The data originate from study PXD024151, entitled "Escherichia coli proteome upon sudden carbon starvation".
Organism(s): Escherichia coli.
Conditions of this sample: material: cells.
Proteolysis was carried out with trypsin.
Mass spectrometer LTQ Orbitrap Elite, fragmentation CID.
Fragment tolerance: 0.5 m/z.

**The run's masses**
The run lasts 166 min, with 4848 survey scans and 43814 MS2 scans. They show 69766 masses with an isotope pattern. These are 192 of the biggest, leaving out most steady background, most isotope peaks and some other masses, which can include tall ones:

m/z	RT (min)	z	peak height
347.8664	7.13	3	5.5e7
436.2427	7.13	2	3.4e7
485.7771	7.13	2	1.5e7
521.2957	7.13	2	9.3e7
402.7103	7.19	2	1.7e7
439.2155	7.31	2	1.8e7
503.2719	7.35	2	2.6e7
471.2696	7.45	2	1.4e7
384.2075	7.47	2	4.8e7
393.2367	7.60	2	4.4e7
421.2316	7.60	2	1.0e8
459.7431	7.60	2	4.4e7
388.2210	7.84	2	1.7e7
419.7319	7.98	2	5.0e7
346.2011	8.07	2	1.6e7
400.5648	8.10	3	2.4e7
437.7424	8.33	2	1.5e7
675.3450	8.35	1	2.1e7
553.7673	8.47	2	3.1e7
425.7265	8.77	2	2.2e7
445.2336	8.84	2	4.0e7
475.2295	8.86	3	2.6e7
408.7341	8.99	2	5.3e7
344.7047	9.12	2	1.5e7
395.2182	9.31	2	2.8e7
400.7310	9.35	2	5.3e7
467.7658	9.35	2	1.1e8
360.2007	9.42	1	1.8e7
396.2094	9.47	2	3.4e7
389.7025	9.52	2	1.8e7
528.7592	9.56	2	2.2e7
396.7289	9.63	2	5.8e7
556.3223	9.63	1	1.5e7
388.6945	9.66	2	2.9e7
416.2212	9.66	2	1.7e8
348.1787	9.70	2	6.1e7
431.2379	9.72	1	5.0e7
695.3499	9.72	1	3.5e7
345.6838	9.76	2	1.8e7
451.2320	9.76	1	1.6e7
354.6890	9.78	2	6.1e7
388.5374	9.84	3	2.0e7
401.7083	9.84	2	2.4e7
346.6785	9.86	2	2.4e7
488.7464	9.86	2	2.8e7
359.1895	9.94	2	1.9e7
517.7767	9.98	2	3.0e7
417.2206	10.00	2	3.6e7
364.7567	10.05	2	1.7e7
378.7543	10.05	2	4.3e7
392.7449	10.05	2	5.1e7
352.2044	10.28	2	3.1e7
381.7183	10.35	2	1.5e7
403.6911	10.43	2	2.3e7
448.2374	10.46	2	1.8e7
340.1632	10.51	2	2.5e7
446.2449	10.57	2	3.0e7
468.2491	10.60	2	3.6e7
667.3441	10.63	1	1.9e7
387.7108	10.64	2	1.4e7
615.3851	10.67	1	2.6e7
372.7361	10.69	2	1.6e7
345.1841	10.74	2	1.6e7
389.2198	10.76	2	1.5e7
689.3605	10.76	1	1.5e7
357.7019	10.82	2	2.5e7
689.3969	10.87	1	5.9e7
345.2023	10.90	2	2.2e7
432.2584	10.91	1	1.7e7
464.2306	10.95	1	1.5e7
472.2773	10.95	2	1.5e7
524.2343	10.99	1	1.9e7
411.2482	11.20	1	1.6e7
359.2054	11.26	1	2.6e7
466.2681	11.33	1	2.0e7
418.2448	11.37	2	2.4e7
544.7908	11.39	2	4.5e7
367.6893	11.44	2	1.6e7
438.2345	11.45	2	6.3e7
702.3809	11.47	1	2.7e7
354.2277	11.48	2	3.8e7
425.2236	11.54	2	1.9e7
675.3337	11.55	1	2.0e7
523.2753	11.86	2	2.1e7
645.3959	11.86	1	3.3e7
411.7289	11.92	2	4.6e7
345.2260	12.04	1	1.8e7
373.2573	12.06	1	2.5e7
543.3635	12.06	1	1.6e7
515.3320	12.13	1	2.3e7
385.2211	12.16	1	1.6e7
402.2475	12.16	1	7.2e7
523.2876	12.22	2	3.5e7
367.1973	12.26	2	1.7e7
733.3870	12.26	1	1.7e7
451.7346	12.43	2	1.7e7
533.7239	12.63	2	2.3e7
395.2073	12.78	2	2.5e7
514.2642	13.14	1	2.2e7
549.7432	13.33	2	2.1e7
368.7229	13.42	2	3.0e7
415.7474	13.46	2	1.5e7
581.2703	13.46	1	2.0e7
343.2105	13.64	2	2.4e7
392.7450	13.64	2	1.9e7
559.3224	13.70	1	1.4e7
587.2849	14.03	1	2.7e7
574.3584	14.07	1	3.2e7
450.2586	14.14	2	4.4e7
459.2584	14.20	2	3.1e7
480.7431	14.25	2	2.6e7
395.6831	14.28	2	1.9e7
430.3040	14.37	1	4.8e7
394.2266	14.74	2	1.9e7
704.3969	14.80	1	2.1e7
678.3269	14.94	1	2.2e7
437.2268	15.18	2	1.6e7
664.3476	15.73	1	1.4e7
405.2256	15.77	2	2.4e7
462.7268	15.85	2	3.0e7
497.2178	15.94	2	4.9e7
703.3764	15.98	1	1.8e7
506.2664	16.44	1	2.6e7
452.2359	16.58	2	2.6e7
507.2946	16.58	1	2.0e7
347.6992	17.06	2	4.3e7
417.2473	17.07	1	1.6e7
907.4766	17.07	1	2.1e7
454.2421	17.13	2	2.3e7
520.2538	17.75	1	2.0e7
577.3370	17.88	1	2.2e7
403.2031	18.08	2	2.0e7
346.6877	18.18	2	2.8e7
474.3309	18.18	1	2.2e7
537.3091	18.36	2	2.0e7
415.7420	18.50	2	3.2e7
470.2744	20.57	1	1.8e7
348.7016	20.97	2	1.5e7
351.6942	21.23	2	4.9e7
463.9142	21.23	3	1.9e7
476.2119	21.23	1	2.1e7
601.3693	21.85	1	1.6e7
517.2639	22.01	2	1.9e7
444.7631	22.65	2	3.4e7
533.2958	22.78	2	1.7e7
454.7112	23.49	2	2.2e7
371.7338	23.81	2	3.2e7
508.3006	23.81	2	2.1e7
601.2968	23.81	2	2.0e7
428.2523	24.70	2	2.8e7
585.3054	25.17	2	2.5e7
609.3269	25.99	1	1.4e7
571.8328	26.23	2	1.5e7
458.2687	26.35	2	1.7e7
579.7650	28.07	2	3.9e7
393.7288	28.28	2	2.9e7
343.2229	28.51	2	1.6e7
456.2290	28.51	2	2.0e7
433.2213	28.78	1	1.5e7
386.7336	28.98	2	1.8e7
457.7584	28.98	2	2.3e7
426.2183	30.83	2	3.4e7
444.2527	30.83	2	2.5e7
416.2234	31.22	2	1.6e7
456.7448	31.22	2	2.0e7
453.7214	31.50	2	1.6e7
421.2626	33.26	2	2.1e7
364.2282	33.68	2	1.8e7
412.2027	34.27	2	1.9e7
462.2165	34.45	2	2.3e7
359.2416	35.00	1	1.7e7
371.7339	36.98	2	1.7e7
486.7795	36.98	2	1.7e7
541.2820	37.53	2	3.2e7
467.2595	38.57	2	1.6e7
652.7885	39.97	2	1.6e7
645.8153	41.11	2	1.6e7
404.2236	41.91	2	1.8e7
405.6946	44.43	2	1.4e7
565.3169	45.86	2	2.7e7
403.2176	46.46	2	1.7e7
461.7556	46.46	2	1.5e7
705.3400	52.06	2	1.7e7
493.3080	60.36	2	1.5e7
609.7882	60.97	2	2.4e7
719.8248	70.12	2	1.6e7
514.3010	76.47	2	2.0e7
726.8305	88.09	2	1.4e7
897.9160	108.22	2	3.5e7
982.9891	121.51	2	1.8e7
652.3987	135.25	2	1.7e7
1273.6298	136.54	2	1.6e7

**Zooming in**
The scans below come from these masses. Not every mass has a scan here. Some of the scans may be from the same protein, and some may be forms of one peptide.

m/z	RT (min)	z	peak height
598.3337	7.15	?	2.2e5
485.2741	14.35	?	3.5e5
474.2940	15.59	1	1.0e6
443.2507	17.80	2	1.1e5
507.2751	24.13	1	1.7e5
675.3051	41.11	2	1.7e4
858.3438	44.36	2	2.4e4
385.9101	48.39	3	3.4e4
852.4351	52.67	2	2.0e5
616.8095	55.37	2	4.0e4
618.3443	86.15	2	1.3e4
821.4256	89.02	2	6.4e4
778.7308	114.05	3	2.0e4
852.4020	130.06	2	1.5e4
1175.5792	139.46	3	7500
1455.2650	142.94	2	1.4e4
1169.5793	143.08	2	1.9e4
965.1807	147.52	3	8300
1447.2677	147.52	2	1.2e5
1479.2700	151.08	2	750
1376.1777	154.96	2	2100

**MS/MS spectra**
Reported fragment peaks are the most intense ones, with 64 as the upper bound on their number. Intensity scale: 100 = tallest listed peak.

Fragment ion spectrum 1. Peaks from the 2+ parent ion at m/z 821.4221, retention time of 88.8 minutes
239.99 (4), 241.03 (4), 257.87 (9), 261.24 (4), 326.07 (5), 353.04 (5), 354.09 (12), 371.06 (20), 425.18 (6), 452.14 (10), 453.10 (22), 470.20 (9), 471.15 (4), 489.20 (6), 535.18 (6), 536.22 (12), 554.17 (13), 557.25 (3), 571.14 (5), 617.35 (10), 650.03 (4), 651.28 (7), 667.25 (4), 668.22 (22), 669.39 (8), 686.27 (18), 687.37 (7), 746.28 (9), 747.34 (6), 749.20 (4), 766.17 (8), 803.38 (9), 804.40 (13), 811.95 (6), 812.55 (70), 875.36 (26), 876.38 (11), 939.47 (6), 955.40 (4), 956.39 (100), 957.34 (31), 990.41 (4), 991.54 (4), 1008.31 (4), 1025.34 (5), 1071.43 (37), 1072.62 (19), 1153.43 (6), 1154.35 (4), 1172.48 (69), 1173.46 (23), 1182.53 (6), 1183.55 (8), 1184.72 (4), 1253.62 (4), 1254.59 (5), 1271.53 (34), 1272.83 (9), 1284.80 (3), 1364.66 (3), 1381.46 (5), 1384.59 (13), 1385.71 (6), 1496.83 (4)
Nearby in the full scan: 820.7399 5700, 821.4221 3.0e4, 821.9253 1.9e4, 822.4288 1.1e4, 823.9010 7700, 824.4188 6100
Candidate: QEIVTDPLEQEVNK
Reliability: very high, 99%
Protein: NADH-quinone oxidoreductase subunit B (nuoB, P0AFC9)
Peak annotations:
b2-H2O: 239.99
b2-NH3: 241.03
b2: 257.87
y2: 261.24
b3-H2O: 353.04
b3-NH3: 354.09
b3: 371.06
b4-H2O: 452.14
b4-NH3: 453.10
b4: 470.20
y4: 489.20
y9^2+: 536.22
b5-NH3: 554.17
b5: 571.14
y5: 617.35
b6-H2O: 668.22
b6-H2O iso1: 669.39
b6: 686.27
b6 iso1: 687.37
y6: 746.28
b7-NH3: 766.17
parent-H2O^2+: 812.55
y8-NH3: 939.47
y8: 956.39
y8 iso1: 957.34
b9-NH3: 1008.31
b9: 1025.34
y9: 1071.43
y9 iso1: 1072.62
b10: 1153.43
b10 iso1: 1154.35
y10: 1172.48
y10 iso1: 1173.46
y11-H2O: 1253.62
y11: 1271.53
b12-NH3: 1364.66
b12: 1381.46
y12: 1384.59
y12 iso1: 1385.71

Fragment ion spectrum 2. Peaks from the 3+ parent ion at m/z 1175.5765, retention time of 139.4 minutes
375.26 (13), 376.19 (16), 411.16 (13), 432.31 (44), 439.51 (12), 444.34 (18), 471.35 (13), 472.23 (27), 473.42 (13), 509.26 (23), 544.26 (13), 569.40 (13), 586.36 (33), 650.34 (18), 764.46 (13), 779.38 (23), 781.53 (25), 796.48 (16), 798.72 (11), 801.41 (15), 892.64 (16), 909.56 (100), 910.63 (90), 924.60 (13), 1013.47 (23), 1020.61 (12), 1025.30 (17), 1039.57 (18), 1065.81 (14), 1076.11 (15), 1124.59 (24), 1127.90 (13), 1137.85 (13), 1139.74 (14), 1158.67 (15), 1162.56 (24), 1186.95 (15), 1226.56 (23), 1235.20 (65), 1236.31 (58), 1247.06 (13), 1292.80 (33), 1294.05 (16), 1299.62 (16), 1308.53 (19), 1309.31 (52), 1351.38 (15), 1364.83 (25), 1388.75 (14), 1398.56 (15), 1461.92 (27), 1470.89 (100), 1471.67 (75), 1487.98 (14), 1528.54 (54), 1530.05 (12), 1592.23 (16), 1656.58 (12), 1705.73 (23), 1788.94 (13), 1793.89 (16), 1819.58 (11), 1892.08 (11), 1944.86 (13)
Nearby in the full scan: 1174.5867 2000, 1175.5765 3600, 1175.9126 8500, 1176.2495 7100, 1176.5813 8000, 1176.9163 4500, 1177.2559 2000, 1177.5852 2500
Candidate: [-17.0265]-QVIFNPNLFPYENMEGKIDRPEEYADIATK
Reliability: high, 90%
Protein: UPF0227 protein YcfP (ycfP, P0A8E3)
Peak annotations:
y4: 432.31
b4: 471.35
y7-NH3: 764.46
b7-NH3: 779.38
y7: 781.53
b7: 796.48
b8-NH3 or y8-H2O: 892.64
b8: 909.56
y9: 1039.57
y20^2+: 1186.95
y21^2+: 1235.20
y11: 1292.80
b22^2+ or y22^2+: 1308.53
y25-H2O^2+: 1461.92
y25^2+: 1470.89

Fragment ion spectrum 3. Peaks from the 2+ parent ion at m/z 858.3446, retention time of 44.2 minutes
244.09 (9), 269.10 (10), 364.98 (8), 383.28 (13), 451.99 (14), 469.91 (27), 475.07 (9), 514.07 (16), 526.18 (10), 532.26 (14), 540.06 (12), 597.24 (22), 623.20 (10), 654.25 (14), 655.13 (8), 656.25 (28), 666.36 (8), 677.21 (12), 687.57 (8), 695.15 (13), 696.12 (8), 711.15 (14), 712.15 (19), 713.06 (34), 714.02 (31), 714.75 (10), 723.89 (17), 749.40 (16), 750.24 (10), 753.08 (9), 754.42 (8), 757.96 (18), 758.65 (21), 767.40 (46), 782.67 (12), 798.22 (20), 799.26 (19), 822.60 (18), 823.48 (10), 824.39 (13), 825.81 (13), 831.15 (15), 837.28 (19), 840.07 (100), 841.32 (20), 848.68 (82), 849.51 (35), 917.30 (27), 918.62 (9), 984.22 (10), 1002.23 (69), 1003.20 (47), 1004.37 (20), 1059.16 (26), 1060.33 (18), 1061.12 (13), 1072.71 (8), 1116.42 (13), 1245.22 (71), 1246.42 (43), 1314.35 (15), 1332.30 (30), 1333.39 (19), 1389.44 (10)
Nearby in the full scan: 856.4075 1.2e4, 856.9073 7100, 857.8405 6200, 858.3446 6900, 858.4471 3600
Candidate: unidentified

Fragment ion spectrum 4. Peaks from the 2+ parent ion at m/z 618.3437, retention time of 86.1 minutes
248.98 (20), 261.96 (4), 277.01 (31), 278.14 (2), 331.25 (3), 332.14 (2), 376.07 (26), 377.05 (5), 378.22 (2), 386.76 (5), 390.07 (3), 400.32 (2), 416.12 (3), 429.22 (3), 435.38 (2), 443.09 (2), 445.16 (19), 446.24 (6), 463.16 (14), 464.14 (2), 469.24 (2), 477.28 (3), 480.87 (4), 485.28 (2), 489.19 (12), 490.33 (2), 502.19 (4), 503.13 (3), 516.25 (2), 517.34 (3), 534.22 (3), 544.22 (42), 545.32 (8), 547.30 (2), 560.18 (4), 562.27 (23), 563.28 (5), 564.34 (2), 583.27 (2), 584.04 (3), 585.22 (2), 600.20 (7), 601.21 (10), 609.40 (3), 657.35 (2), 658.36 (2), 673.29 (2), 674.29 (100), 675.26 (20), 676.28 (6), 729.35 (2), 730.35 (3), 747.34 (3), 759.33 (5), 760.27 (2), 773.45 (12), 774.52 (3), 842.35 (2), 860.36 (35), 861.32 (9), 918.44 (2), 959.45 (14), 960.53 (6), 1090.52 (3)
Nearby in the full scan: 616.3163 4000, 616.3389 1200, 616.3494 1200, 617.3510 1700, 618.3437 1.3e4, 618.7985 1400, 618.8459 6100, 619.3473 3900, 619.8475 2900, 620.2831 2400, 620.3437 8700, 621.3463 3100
Candidate: YLVSVGGALNSR
Reliability: very high, 99%
Protein: FAD:protein FMN transferase (apbE, P0AB86)
Peak annotations:
a2: 248.98
y2: 261.96
b2: 277.01
y3 or b3: 376.07
b4-H2O: 445.16
b4-H2O iso1: 446.24
b4: 463.16
b4 iso1: 464.14
y4: 489.19
y4 iso1: 490.33
a5: 534.22
b5-H2O: 544.22
b5-H2O iso1: 545.32
y5: 560.18
b5: 562.27
b5 iso1: 563.28
y6-NH3: 600.20
b6-H2O: 601.21
b7-H2O: 658.36
y7: 674.29
y7 iso1: 675.26
b7: 676.28
b8-H2O: 729.35
b8: 747.34
y8: 773.45
y8 iso1: 774.52
y9: 860.36
y9 iso1: 861.32
y10: 959.45
y10 iso1: 960.53

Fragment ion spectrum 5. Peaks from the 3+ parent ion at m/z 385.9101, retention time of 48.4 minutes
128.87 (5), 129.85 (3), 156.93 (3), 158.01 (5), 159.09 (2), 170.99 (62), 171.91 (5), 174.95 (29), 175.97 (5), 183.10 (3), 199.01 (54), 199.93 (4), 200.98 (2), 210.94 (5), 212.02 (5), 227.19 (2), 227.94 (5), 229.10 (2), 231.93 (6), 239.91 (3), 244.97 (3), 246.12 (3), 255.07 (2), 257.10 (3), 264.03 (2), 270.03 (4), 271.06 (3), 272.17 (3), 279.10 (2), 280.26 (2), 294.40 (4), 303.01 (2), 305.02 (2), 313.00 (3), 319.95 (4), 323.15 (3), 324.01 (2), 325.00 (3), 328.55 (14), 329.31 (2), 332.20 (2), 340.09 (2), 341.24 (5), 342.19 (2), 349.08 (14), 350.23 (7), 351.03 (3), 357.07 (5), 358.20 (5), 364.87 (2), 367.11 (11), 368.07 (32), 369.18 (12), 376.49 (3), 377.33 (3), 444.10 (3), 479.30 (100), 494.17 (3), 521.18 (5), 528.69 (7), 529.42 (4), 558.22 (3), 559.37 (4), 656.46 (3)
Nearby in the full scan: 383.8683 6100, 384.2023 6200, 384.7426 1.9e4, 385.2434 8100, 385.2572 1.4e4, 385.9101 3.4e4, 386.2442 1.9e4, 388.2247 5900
Candidate: VVAAVEAQLKK
Reliability: very high, 98%
Protein: 4-aminobutyrate aminotransferase GabT (gabT, P22256)
Peak annotations:
a2: 170.99
b2: 199.01
b4: 341.24
y9^2+: 479.30

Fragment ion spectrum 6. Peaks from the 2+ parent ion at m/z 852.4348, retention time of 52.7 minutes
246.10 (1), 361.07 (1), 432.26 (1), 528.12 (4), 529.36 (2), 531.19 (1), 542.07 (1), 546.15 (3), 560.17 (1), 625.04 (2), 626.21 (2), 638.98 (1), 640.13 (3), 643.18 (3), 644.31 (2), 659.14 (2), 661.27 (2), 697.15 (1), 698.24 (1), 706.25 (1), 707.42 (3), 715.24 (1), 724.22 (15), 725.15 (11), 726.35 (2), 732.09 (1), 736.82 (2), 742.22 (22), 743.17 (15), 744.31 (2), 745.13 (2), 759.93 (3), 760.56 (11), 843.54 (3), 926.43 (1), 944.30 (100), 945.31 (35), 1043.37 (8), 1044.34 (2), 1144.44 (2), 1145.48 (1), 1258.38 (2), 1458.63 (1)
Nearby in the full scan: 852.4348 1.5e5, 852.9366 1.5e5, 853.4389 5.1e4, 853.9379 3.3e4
Candidate: TISGSNTVPSTQVADAR
Reliability: very high, 99%
Protein: Flagellar L-ring protein (flgH, P0A6S1)
Peak annotations:
y3: 361.07
b7-H2O: 643.18
b7-H2O iso1: 644.31
b8-H2O or y7-H2O: 742.22
y7 or b8: 760.56
parent-H2O^2+: 843.54
y9: 944.30
y9 iso1: 945.31
y10: 1043.37
y10 iso1: 1044.34

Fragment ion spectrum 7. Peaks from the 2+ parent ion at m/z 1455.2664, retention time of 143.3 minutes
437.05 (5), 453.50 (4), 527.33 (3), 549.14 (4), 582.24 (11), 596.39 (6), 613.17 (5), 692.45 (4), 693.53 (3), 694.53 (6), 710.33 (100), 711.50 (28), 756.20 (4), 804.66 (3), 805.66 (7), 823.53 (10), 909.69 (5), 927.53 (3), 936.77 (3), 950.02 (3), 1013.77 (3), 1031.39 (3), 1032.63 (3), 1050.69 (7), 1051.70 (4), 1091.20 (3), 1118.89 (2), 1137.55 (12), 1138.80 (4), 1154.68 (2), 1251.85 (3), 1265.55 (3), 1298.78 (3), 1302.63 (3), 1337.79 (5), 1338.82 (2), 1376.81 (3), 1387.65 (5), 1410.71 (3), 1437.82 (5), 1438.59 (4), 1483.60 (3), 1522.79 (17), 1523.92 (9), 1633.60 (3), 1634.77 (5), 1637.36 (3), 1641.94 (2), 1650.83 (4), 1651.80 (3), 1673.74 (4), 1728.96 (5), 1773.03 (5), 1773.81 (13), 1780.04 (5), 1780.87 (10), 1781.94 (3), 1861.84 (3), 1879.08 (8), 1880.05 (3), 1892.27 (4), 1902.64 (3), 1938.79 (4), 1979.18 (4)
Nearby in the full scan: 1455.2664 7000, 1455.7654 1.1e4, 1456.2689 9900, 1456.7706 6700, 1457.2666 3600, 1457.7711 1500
Candidate: SM[+15.9949]AAQAVEQVVEQGQSLSNILPPLQQK
Reliability: very high, 99%
Protein: Ribosomal RNA small subunit methyltransferase B (rsmB, P36929)
Peak annotations:
y5-NH3: 596.39
y6-H2O: 692.45
y6: 710.33
y6 iso1: 711.50
y7-H2O: 805.66
y7: 823.53
y8: 936.77
b10: 1031.39
y9-H2O: 1032.63
y9: 1050.69
y9 iso1: 1051.70
y10: 1137.55
y12: 1337.79
y12 iso1: 1338.82
b13: 1387.65
y14: 1522.79
y14 iso1: 1523.92
b16-H2O: 1641.94
y15: 1650.83
y15 iso1: 1651.80
b17: 1773.03
y16: 1780.04
y17: 1879.08
y17 iso1: 1880.05

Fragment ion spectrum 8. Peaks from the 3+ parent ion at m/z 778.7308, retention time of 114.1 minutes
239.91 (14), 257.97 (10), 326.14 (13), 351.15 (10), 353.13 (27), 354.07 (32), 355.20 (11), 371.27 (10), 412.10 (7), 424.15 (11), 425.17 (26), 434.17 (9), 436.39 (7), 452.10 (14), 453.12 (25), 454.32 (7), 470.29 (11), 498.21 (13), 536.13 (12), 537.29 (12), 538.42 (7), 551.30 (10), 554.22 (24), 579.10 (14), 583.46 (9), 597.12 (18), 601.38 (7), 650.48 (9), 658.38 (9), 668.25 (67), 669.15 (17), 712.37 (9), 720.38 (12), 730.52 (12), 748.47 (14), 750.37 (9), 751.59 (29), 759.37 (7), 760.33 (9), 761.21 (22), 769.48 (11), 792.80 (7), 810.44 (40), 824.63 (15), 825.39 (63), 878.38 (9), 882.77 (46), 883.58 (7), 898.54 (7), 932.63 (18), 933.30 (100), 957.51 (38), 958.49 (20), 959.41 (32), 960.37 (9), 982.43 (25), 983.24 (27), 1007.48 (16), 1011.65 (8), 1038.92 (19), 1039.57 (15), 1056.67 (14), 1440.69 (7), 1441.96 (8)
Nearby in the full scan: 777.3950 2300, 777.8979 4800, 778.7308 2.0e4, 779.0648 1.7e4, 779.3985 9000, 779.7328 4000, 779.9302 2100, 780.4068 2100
Relative to scan 1, this peptide measures about 692.34 Da heavier. Recurring here: that scan's b2, b3 and b4. Shifted by that mass, divided by the ion's charge: scan 1's y9^2+ to 882.77 (y15^2+ here).
Candidate: QEIVTDPLEQEVNKNVFM[+15.9949]GK
Reliability: high, 90%
Protein: NADH-quinone oxidoreductase subunit B (nuoB, P0AFC9)
Peak annotations:
b2: 257.97
y3: 351.15
b3-H2O: 353.13
b3-NH3: 354.07
b3-NH3 iso1: 355.20
b3: 371.27
b4: 470.29
y4: 498.21
b5-NH3: 554.22
y5: 597.12
a6: 658.38
b6-H2O: 668.25
b6-H2O iso1: 669.15
b13^2+: 748.47
y14^2+: 825.39
b8-H2O: 878.38
y15^2+: 882.77
y16^2+: 933.30
y17^2+: 982.43
b9-H2O: 1007.48
y18^2+: 1038.92

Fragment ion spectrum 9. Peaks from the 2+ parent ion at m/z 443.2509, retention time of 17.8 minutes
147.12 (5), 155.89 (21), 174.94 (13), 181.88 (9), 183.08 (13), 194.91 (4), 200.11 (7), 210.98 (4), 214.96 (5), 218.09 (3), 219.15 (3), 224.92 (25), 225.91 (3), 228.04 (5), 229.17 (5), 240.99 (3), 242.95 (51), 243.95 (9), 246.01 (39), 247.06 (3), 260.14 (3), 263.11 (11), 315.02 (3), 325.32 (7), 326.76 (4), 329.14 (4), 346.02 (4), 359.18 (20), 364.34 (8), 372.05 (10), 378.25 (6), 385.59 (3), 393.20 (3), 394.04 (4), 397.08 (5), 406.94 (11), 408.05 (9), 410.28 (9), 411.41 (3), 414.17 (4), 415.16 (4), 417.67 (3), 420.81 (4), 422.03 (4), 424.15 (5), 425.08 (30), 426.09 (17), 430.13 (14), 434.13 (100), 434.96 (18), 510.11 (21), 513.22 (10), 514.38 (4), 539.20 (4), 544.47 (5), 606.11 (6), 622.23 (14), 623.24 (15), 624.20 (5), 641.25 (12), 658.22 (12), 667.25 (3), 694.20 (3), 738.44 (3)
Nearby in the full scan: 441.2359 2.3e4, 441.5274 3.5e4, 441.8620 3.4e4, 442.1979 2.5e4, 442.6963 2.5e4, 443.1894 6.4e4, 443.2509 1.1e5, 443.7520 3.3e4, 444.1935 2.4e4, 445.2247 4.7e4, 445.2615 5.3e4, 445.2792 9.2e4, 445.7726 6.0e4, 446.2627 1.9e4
Candidate: QVNNALAR
Reliability: very high, 99%
Protein: Type I restriction enzyme EcoKI specificity subunit (hsdS, P05719)
Peak annotations:
y1: 174.94
a2: 200.11
b2-NH3: 210.98
y2: 246.01
y3: 359.18
y4: 430.13
parent-H2O^2+: 434.13
b5-NH3: 510.11
b6-H2O: 622.23
b6-NH3: 623.24
b6-NH3 iso1: 624.20
y6-NH3: 641.25
y6: 658.22
b7-NH3: 694.20

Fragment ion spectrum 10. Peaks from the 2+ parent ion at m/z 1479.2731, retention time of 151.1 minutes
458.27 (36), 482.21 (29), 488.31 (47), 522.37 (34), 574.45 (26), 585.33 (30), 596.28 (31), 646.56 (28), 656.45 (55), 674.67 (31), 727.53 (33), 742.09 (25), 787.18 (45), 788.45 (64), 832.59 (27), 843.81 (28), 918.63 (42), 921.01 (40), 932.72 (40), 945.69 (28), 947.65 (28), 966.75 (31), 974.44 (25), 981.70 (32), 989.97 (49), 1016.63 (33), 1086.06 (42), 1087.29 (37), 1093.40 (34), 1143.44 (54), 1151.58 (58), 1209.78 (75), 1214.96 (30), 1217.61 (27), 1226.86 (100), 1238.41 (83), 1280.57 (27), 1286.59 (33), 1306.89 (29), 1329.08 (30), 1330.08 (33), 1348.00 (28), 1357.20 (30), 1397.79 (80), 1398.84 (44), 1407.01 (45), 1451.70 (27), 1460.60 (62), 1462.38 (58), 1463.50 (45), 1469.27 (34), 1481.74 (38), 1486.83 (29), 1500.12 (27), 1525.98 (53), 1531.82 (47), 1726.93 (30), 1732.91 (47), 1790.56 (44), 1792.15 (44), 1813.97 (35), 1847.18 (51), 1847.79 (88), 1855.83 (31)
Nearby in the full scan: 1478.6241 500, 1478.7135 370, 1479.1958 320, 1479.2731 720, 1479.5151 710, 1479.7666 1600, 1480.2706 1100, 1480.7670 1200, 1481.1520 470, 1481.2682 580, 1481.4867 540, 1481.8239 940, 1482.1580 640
Candidate: AEVMDAVAPGGLGGTYAGNPIACVAALEVLK
Reliability: high, 85%
Alternatives: another sequence or form - very low, 15%
Protein: 4-aminobutyrate aminotransferase GabT (gabT, P22256)
Peak annotations:
y4: 488.31
b8: 787.18
y9: 945.69
y10: 1016.63
y23^2+: 1086.06
y12: 1226.86
y14: 1397.79
y14 iso1: 1398.84
y15-NH3: 1451.70
y17: 1732.91
y19: 1847.18

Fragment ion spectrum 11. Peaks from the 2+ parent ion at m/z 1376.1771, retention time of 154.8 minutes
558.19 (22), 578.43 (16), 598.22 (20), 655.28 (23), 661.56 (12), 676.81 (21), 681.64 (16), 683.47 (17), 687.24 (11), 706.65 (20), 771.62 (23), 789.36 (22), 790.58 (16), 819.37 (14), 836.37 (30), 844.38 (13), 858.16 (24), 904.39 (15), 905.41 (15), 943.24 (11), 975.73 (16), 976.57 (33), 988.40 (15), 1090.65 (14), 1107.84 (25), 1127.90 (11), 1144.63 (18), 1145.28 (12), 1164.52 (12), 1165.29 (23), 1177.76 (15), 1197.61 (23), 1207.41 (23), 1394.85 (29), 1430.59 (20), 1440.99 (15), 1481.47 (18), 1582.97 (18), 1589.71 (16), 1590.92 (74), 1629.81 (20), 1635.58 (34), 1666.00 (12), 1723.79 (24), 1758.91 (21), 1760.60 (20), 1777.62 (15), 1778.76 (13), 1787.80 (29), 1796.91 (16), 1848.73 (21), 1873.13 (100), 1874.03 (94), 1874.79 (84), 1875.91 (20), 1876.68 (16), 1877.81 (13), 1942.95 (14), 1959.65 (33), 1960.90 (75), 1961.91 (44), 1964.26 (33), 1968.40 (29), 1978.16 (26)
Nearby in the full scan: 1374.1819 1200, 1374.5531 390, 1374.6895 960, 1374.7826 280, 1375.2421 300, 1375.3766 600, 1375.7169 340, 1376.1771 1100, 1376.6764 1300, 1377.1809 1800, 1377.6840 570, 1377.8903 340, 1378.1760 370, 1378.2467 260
Candidate: FNDSQSLSPWPVSEAMADIVTTSLR
Reliability: high, 90%
Protein: FAD:protein FMN transferase (apbE, P0AB86)
Peak annotations:
y7: 789.36
y8: 904.39
y9: 975.73
b9: 976.57
b10-H2O or y21^2+: 1144.63
y11: 1177.76
y15: 1589.71
y16-NH3 or b16-H2O: 1758.91
y17: 1873.13
y17 iso1: 1874.03
y18-NH3: 1942.95
y18: 1959.65

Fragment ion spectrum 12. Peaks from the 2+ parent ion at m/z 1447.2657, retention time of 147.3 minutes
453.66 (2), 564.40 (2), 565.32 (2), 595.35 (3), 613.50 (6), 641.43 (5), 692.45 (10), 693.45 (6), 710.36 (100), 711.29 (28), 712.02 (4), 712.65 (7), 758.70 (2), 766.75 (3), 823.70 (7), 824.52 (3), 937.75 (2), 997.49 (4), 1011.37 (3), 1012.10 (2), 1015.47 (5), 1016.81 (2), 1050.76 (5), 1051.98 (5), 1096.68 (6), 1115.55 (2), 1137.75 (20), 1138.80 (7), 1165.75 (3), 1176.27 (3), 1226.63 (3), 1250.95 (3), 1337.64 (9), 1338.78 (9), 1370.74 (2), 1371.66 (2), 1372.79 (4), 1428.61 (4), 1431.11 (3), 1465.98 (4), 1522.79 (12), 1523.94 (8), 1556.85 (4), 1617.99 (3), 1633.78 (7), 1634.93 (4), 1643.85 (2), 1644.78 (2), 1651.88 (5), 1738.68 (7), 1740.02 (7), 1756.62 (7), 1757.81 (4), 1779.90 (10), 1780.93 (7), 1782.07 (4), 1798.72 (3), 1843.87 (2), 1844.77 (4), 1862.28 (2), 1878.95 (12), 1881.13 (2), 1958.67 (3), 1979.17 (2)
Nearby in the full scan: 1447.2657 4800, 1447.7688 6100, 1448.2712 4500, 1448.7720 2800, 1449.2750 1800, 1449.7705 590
Compared with scan 7, this peptide measures about 16.00 Da lighter. Shared peaks include that scan's y6, y9, y10, y12, y14, y16 and y17. Moved by the same mass: scan 7's b10 to 1015.47, b17 to 1756.62.
Candidate: SMAAQAVEQVVEQGQSLSNILPPLQQK
Reliability: high, 90%
Protein: Ribosomal RNA small subunit methyltransferase B (rsmB, P36929)
Peak annotations:
y5-H2O: 595.35
y5: 613.50
b7-H2O: 641.43
y6-H2O: 692.45
y6: 710.36
y6 iso1: 711.29
b10-H2O: 997.49
b10: 1015.47
y9: 1050.76
b11-H2O: 1096.68
y10: 1137.75
y10 iso1: 1138.80
b12-NH3: 1226.63
y12: 1337.64
y12 iso1: 1338.78
b14: 1428.61
y13: 1465.98
y14: 1522.79
y14 iso1: 1523.94
b15: 1556.85
y15-NH3: 1633.78
y15-NH3 iso1: 1634.93
b16: 1643.85
b16 iso1: 1644.78
b17-H2O: 1738.68
b17: 1756.62
b17 iso1: 1757.81
y16: 1779.90
y16 iso1: 1780.93
b18: 1843.87
y17: 1878.95

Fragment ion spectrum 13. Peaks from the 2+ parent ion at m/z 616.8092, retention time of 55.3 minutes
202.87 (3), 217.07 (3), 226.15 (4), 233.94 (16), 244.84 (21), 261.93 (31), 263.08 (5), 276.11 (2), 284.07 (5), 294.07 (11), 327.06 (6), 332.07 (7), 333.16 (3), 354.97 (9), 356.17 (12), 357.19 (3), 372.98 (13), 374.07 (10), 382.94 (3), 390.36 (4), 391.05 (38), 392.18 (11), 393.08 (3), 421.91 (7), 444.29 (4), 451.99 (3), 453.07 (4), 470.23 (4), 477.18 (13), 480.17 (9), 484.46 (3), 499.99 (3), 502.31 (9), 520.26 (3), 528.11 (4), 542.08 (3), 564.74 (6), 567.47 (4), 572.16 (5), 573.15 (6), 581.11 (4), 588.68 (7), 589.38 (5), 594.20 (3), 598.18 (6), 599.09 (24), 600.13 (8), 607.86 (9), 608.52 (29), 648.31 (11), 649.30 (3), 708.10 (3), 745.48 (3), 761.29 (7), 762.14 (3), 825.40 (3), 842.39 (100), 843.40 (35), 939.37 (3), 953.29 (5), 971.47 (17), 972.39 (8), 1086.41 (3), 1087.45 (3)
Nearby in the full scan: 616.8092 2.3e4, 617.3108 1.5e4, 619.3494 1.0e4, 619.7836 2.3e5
Candidate: NFEPQHSVFK
Reliability: very high, 99%
Protein: Type I restriction enzyme EcoKI specificity subunit (hsdS, P05719)
Peak annotations:
a2: 233.94
b2: 261.93
y2-H2O: 276.11
y2: 294.07
b3-H2O: 372.98
b3: 391.05
b3 iso1: 392.18
y8-H2O^2+: 477.18
y4: 480.17
b5-H2O: 598.18
b5-NH3: 599.09
parent-H2O^2+: 607.86
parent-NH3^2+: 608.52
y7-NH3: 825.40
y7: 842.39
y7 iso1: 843.40
b8: 939.37
y8-H2O: 953.29
y8: 971.47
y8 iso1: 972.39
b9: 1086.41

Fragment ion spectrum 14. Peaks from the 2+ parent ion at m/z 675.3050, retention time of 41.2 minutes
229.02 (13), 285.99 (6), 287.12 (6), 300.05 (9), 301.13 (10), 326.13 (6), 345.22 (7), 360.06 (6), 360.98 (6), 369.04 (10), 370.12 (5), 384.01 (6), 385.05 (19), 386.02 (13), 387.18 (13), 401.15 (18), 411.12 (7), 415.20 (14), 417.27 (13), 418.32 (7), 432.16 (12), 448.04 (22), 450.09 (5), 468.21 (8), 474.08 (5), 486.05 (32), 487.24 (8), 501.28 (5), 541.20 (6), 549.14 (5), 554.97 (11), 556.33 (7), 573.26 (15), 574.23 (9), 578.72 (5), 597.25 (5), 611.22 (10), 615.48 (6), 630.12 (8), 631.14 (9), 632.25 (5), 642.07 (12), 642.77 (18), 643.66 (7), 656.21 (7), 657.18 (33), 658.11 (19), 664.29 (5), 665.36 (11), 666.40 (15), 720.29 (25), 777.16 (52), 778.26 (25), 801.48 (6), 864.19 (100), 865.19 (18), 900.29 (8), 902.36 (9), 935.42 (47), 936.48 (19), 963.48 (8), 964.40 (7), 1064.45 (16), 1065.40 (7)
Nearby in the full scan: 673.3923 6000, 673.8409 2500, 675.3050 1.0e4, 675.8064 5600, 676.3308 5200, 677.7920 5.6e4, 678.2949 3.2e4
Candidate: ADVEASGGNTFN[-17.0265]GK
Reliability: moderate, 70%
Alternatives: another sequence or form - very low, 30%
Protein: Flagellar L-ring protein (flgH, P0A6S1), if the peptide is right
Peak annotations:
b3: 285.99
y3: 301.13
b4: 415.20
y4: 448.04
b5-H2O or y10^2+: 468.21
b5: 486.05
b5 iso1: 487.24
y5: 549.14
b6: 573.26
b7: 630.12
parent-H2O^2+: 666.40
y7: 720.29
y8: 777.16
y8 iso1: 778.26
b9: 801.48
y9: 864.19
y9 iso1: 865.19
b10: 902.36
y10: 935.42
y10 iso1: 936.48
y11: 1064.45
y11 iso1: 1065.40

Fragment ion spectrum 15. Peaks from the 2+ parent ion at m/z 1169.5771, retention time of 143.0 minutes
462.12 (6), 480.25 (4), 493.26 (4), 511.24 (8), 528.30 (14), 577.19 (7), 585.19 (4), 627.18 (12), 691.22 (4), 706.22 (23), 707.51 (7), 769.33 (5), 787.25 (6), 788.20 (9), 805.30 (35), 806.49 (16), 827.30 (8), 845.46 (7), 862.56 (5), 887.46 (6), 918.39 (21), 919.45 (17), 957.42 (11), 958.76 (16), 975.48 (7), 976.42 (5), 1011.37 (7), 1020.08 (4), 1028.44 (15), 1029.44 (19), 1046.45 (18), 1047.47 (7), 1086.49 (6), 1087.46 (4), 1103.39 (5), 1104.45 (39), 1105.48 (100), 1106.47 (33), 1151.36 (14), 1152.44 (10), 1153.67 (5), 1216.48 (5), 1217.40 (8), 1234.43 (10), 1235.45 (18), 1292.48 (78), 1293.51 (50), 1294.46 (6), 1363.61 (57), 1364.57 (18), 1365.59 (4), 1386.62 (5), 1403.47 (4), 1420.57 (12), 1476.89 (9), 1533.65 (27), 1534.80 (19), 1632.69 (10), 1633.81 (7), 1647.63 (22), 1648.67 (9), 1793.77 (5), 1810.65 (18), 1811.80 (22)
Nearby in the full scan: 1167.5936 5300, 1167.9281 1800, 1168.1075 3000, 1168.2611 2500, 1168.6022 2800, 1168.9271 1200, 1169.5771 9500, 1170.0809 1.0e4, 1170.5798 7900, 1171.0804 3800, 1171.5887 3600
Candidate: TAQQVYNGLAGMWLVEDEVSK
Reliability: very high, 99%
Protein: Cell division protein FtsP (ftsP, P26648)
Peak annotations:
y4: 462.12
b5-NH3: 511.24
b5: 528.30
y5: 577.19
b6: 691.22
y6: 706.22
b7-NH3 or y7-NH3: 788.20
y7 or b7: 805.30
y8: 918.39
b9-H2O: 957.42
b9: 975.48
b9 iso1: 976.42
b10-H2O: 1028.44
b10-NH3: 1029.44
b10: 1046.45
b10 iso1: 1047.47
b11: 1103.39
y9: 1104.45
b12-H2O: 1216.48
b12: 1234.43
y10: 1235.45
y11: 1292.48
y11 iso1: 1293.51
y12: 1363.61
y12 iso1: 1364.57
b13-NH3: 1403.47
b13: 1420.57
y14 or b14: 1533.65
b15: 1632.69
b15 iso1: 1633.81
y15: 1647.63
y15 iso1: 1648.67
y16-NH3: 1793.77
y16: 1810.65
y16 iso1: 1811.80

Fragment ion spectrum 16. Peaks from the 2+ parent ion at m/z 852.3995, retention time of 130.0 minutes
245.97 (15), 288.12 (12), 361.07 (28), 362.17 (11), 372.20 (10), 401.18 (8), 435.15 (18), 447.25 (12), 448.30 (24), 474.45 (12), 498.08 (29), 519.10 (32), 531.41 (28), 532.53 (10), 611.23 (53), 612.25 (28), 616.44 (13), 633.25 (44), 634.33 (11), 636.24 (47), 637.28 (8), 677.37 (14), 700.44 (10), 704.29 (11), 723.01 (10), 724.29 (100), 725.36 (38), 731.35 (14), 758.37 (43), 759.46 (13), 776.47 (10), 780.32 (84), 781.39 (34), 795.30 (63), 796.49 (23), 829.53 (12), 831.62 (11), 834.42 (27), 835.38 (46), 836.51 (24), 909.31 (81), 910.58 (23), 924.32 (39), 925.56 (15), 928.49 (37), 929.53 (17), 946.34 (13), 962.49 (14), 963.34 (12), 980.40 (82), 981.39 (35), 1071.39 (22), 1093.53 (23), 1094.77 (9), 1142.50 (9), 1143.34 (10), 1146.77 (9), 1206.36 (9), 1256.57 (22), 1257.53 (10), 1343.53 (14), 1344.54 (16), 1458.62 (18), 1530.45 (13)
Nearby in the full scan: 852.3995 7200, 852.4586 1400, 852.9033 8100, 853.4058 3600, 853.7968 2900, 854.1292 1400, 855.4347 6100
Candidate: [-17.0265]-QQEELLAEFNASDAR
Reliability: very high, 99%
Protein: Ribosomal RNA small subunit methyltransferase B (rsmB, P36929)
Peak annotations:
y2: 245.97
y3: 361.07
y4: 448.30
b4: 498.08
y5: 519.10
b5: 611.23
b5 iso1: 612.25
y6: 633.25
y6 iso1: 634.33
b6: 724.29
b6 iso1: 725.36
y7: 780.32
y7 iso1: 781.39
b7: 795.30
b7 iso1: 796.49
y8: 909.31
b8: 924.32
y9: 980.40
y9 iso1: 981.39
b9: 1071.39
y10: 1093.53
b11: 1256.57
b11 iso1: 1257.53
b12: 1343.53
b13: 1458.62

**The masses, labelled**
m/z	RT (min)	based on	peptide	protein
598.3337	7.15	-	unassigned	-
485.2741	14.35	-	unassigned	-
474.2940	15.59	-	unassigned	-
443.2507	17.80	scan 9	QVNNALAR	hsdS
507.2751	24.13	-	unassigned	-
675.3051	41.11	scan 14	ADVEASGGNTFN[-17.0265]GK (uncertain)	flgH, if the peptide is right
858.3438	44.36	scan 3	unassigned	-
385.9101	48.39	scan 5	VVAAVEAQLKK	gabT
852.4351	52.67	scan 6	TISGSNTVPSTQVADAR	flgH
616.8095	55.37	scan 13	NFEPQHSVFK	hsdS
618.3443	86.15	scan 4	YLVSVGGALNSR	apbE
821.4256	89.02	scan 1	QEIVTDPLEQEVNK	nuoB
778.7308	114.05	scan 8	QEIVTDPLEQEVNKNVFM[+15.9949]GK	nuoB
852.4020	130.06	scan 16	[-17.0265]-QQEELLAEFNASDAR	rsmB
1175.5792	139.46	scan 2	[-17.0265]-QVIFNPNLFPYENMEGKIDRPEEYADIATK	ycfP
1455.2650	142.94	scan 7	SM[+15.9949]AAQAVEQVVEQGQSLSNILPPLQQK	rsmB
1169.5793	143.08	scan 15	TAQQVYNGLAGMWLVEDEVSK	ftsP
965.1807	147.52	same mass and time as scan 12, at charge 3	SMAAQAVEQVVEQGQSLSNILPPLQQK	rsmB
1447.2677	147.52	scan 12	SMAAQAVEQVVEQGQSLSNILPPLQQK	rsmB
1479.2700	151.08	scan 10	AEVMDAVAPGGLGGTYAGNPIACVAALEVLK	gabT
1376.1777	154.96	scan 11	FNDSQSLSPWPVSEAMADIVTTSLR	apbE

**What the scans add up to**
- Scans 1 and 8: 2 peptides of NADH-quinone oxidoreductase subunit B (nuoB, P0AFC9). These scans cover residues 22-41 of its 220 residues.
- Scans 4 and 11: 2 peptides of FAD:protein FMN transferase (apbE, P0AB86). These scans cover residues 88-112 and 207-218 of its 351 residues.
- Scans 5 and 10: 2 peptides of 4-aminobutyrate aminotransferase GabT (gabT, P22256). These scans cover residues 62-72 and 283-313 of its 426 residues.
- Scans 7, 12 and 16: 2 peptides of Ribosomal RNA small subunit methyltransferase B (rsmB, P36929). These scans cover residues 9-35 and 128-142 of its 429 residues.
- Scans 9 and 13: 2 peptides of Type I restriction enzyme EcoKI specificity subunit (hsdS, P05719). These scans cover residues 215-224 and 398-405 of its 464 residues.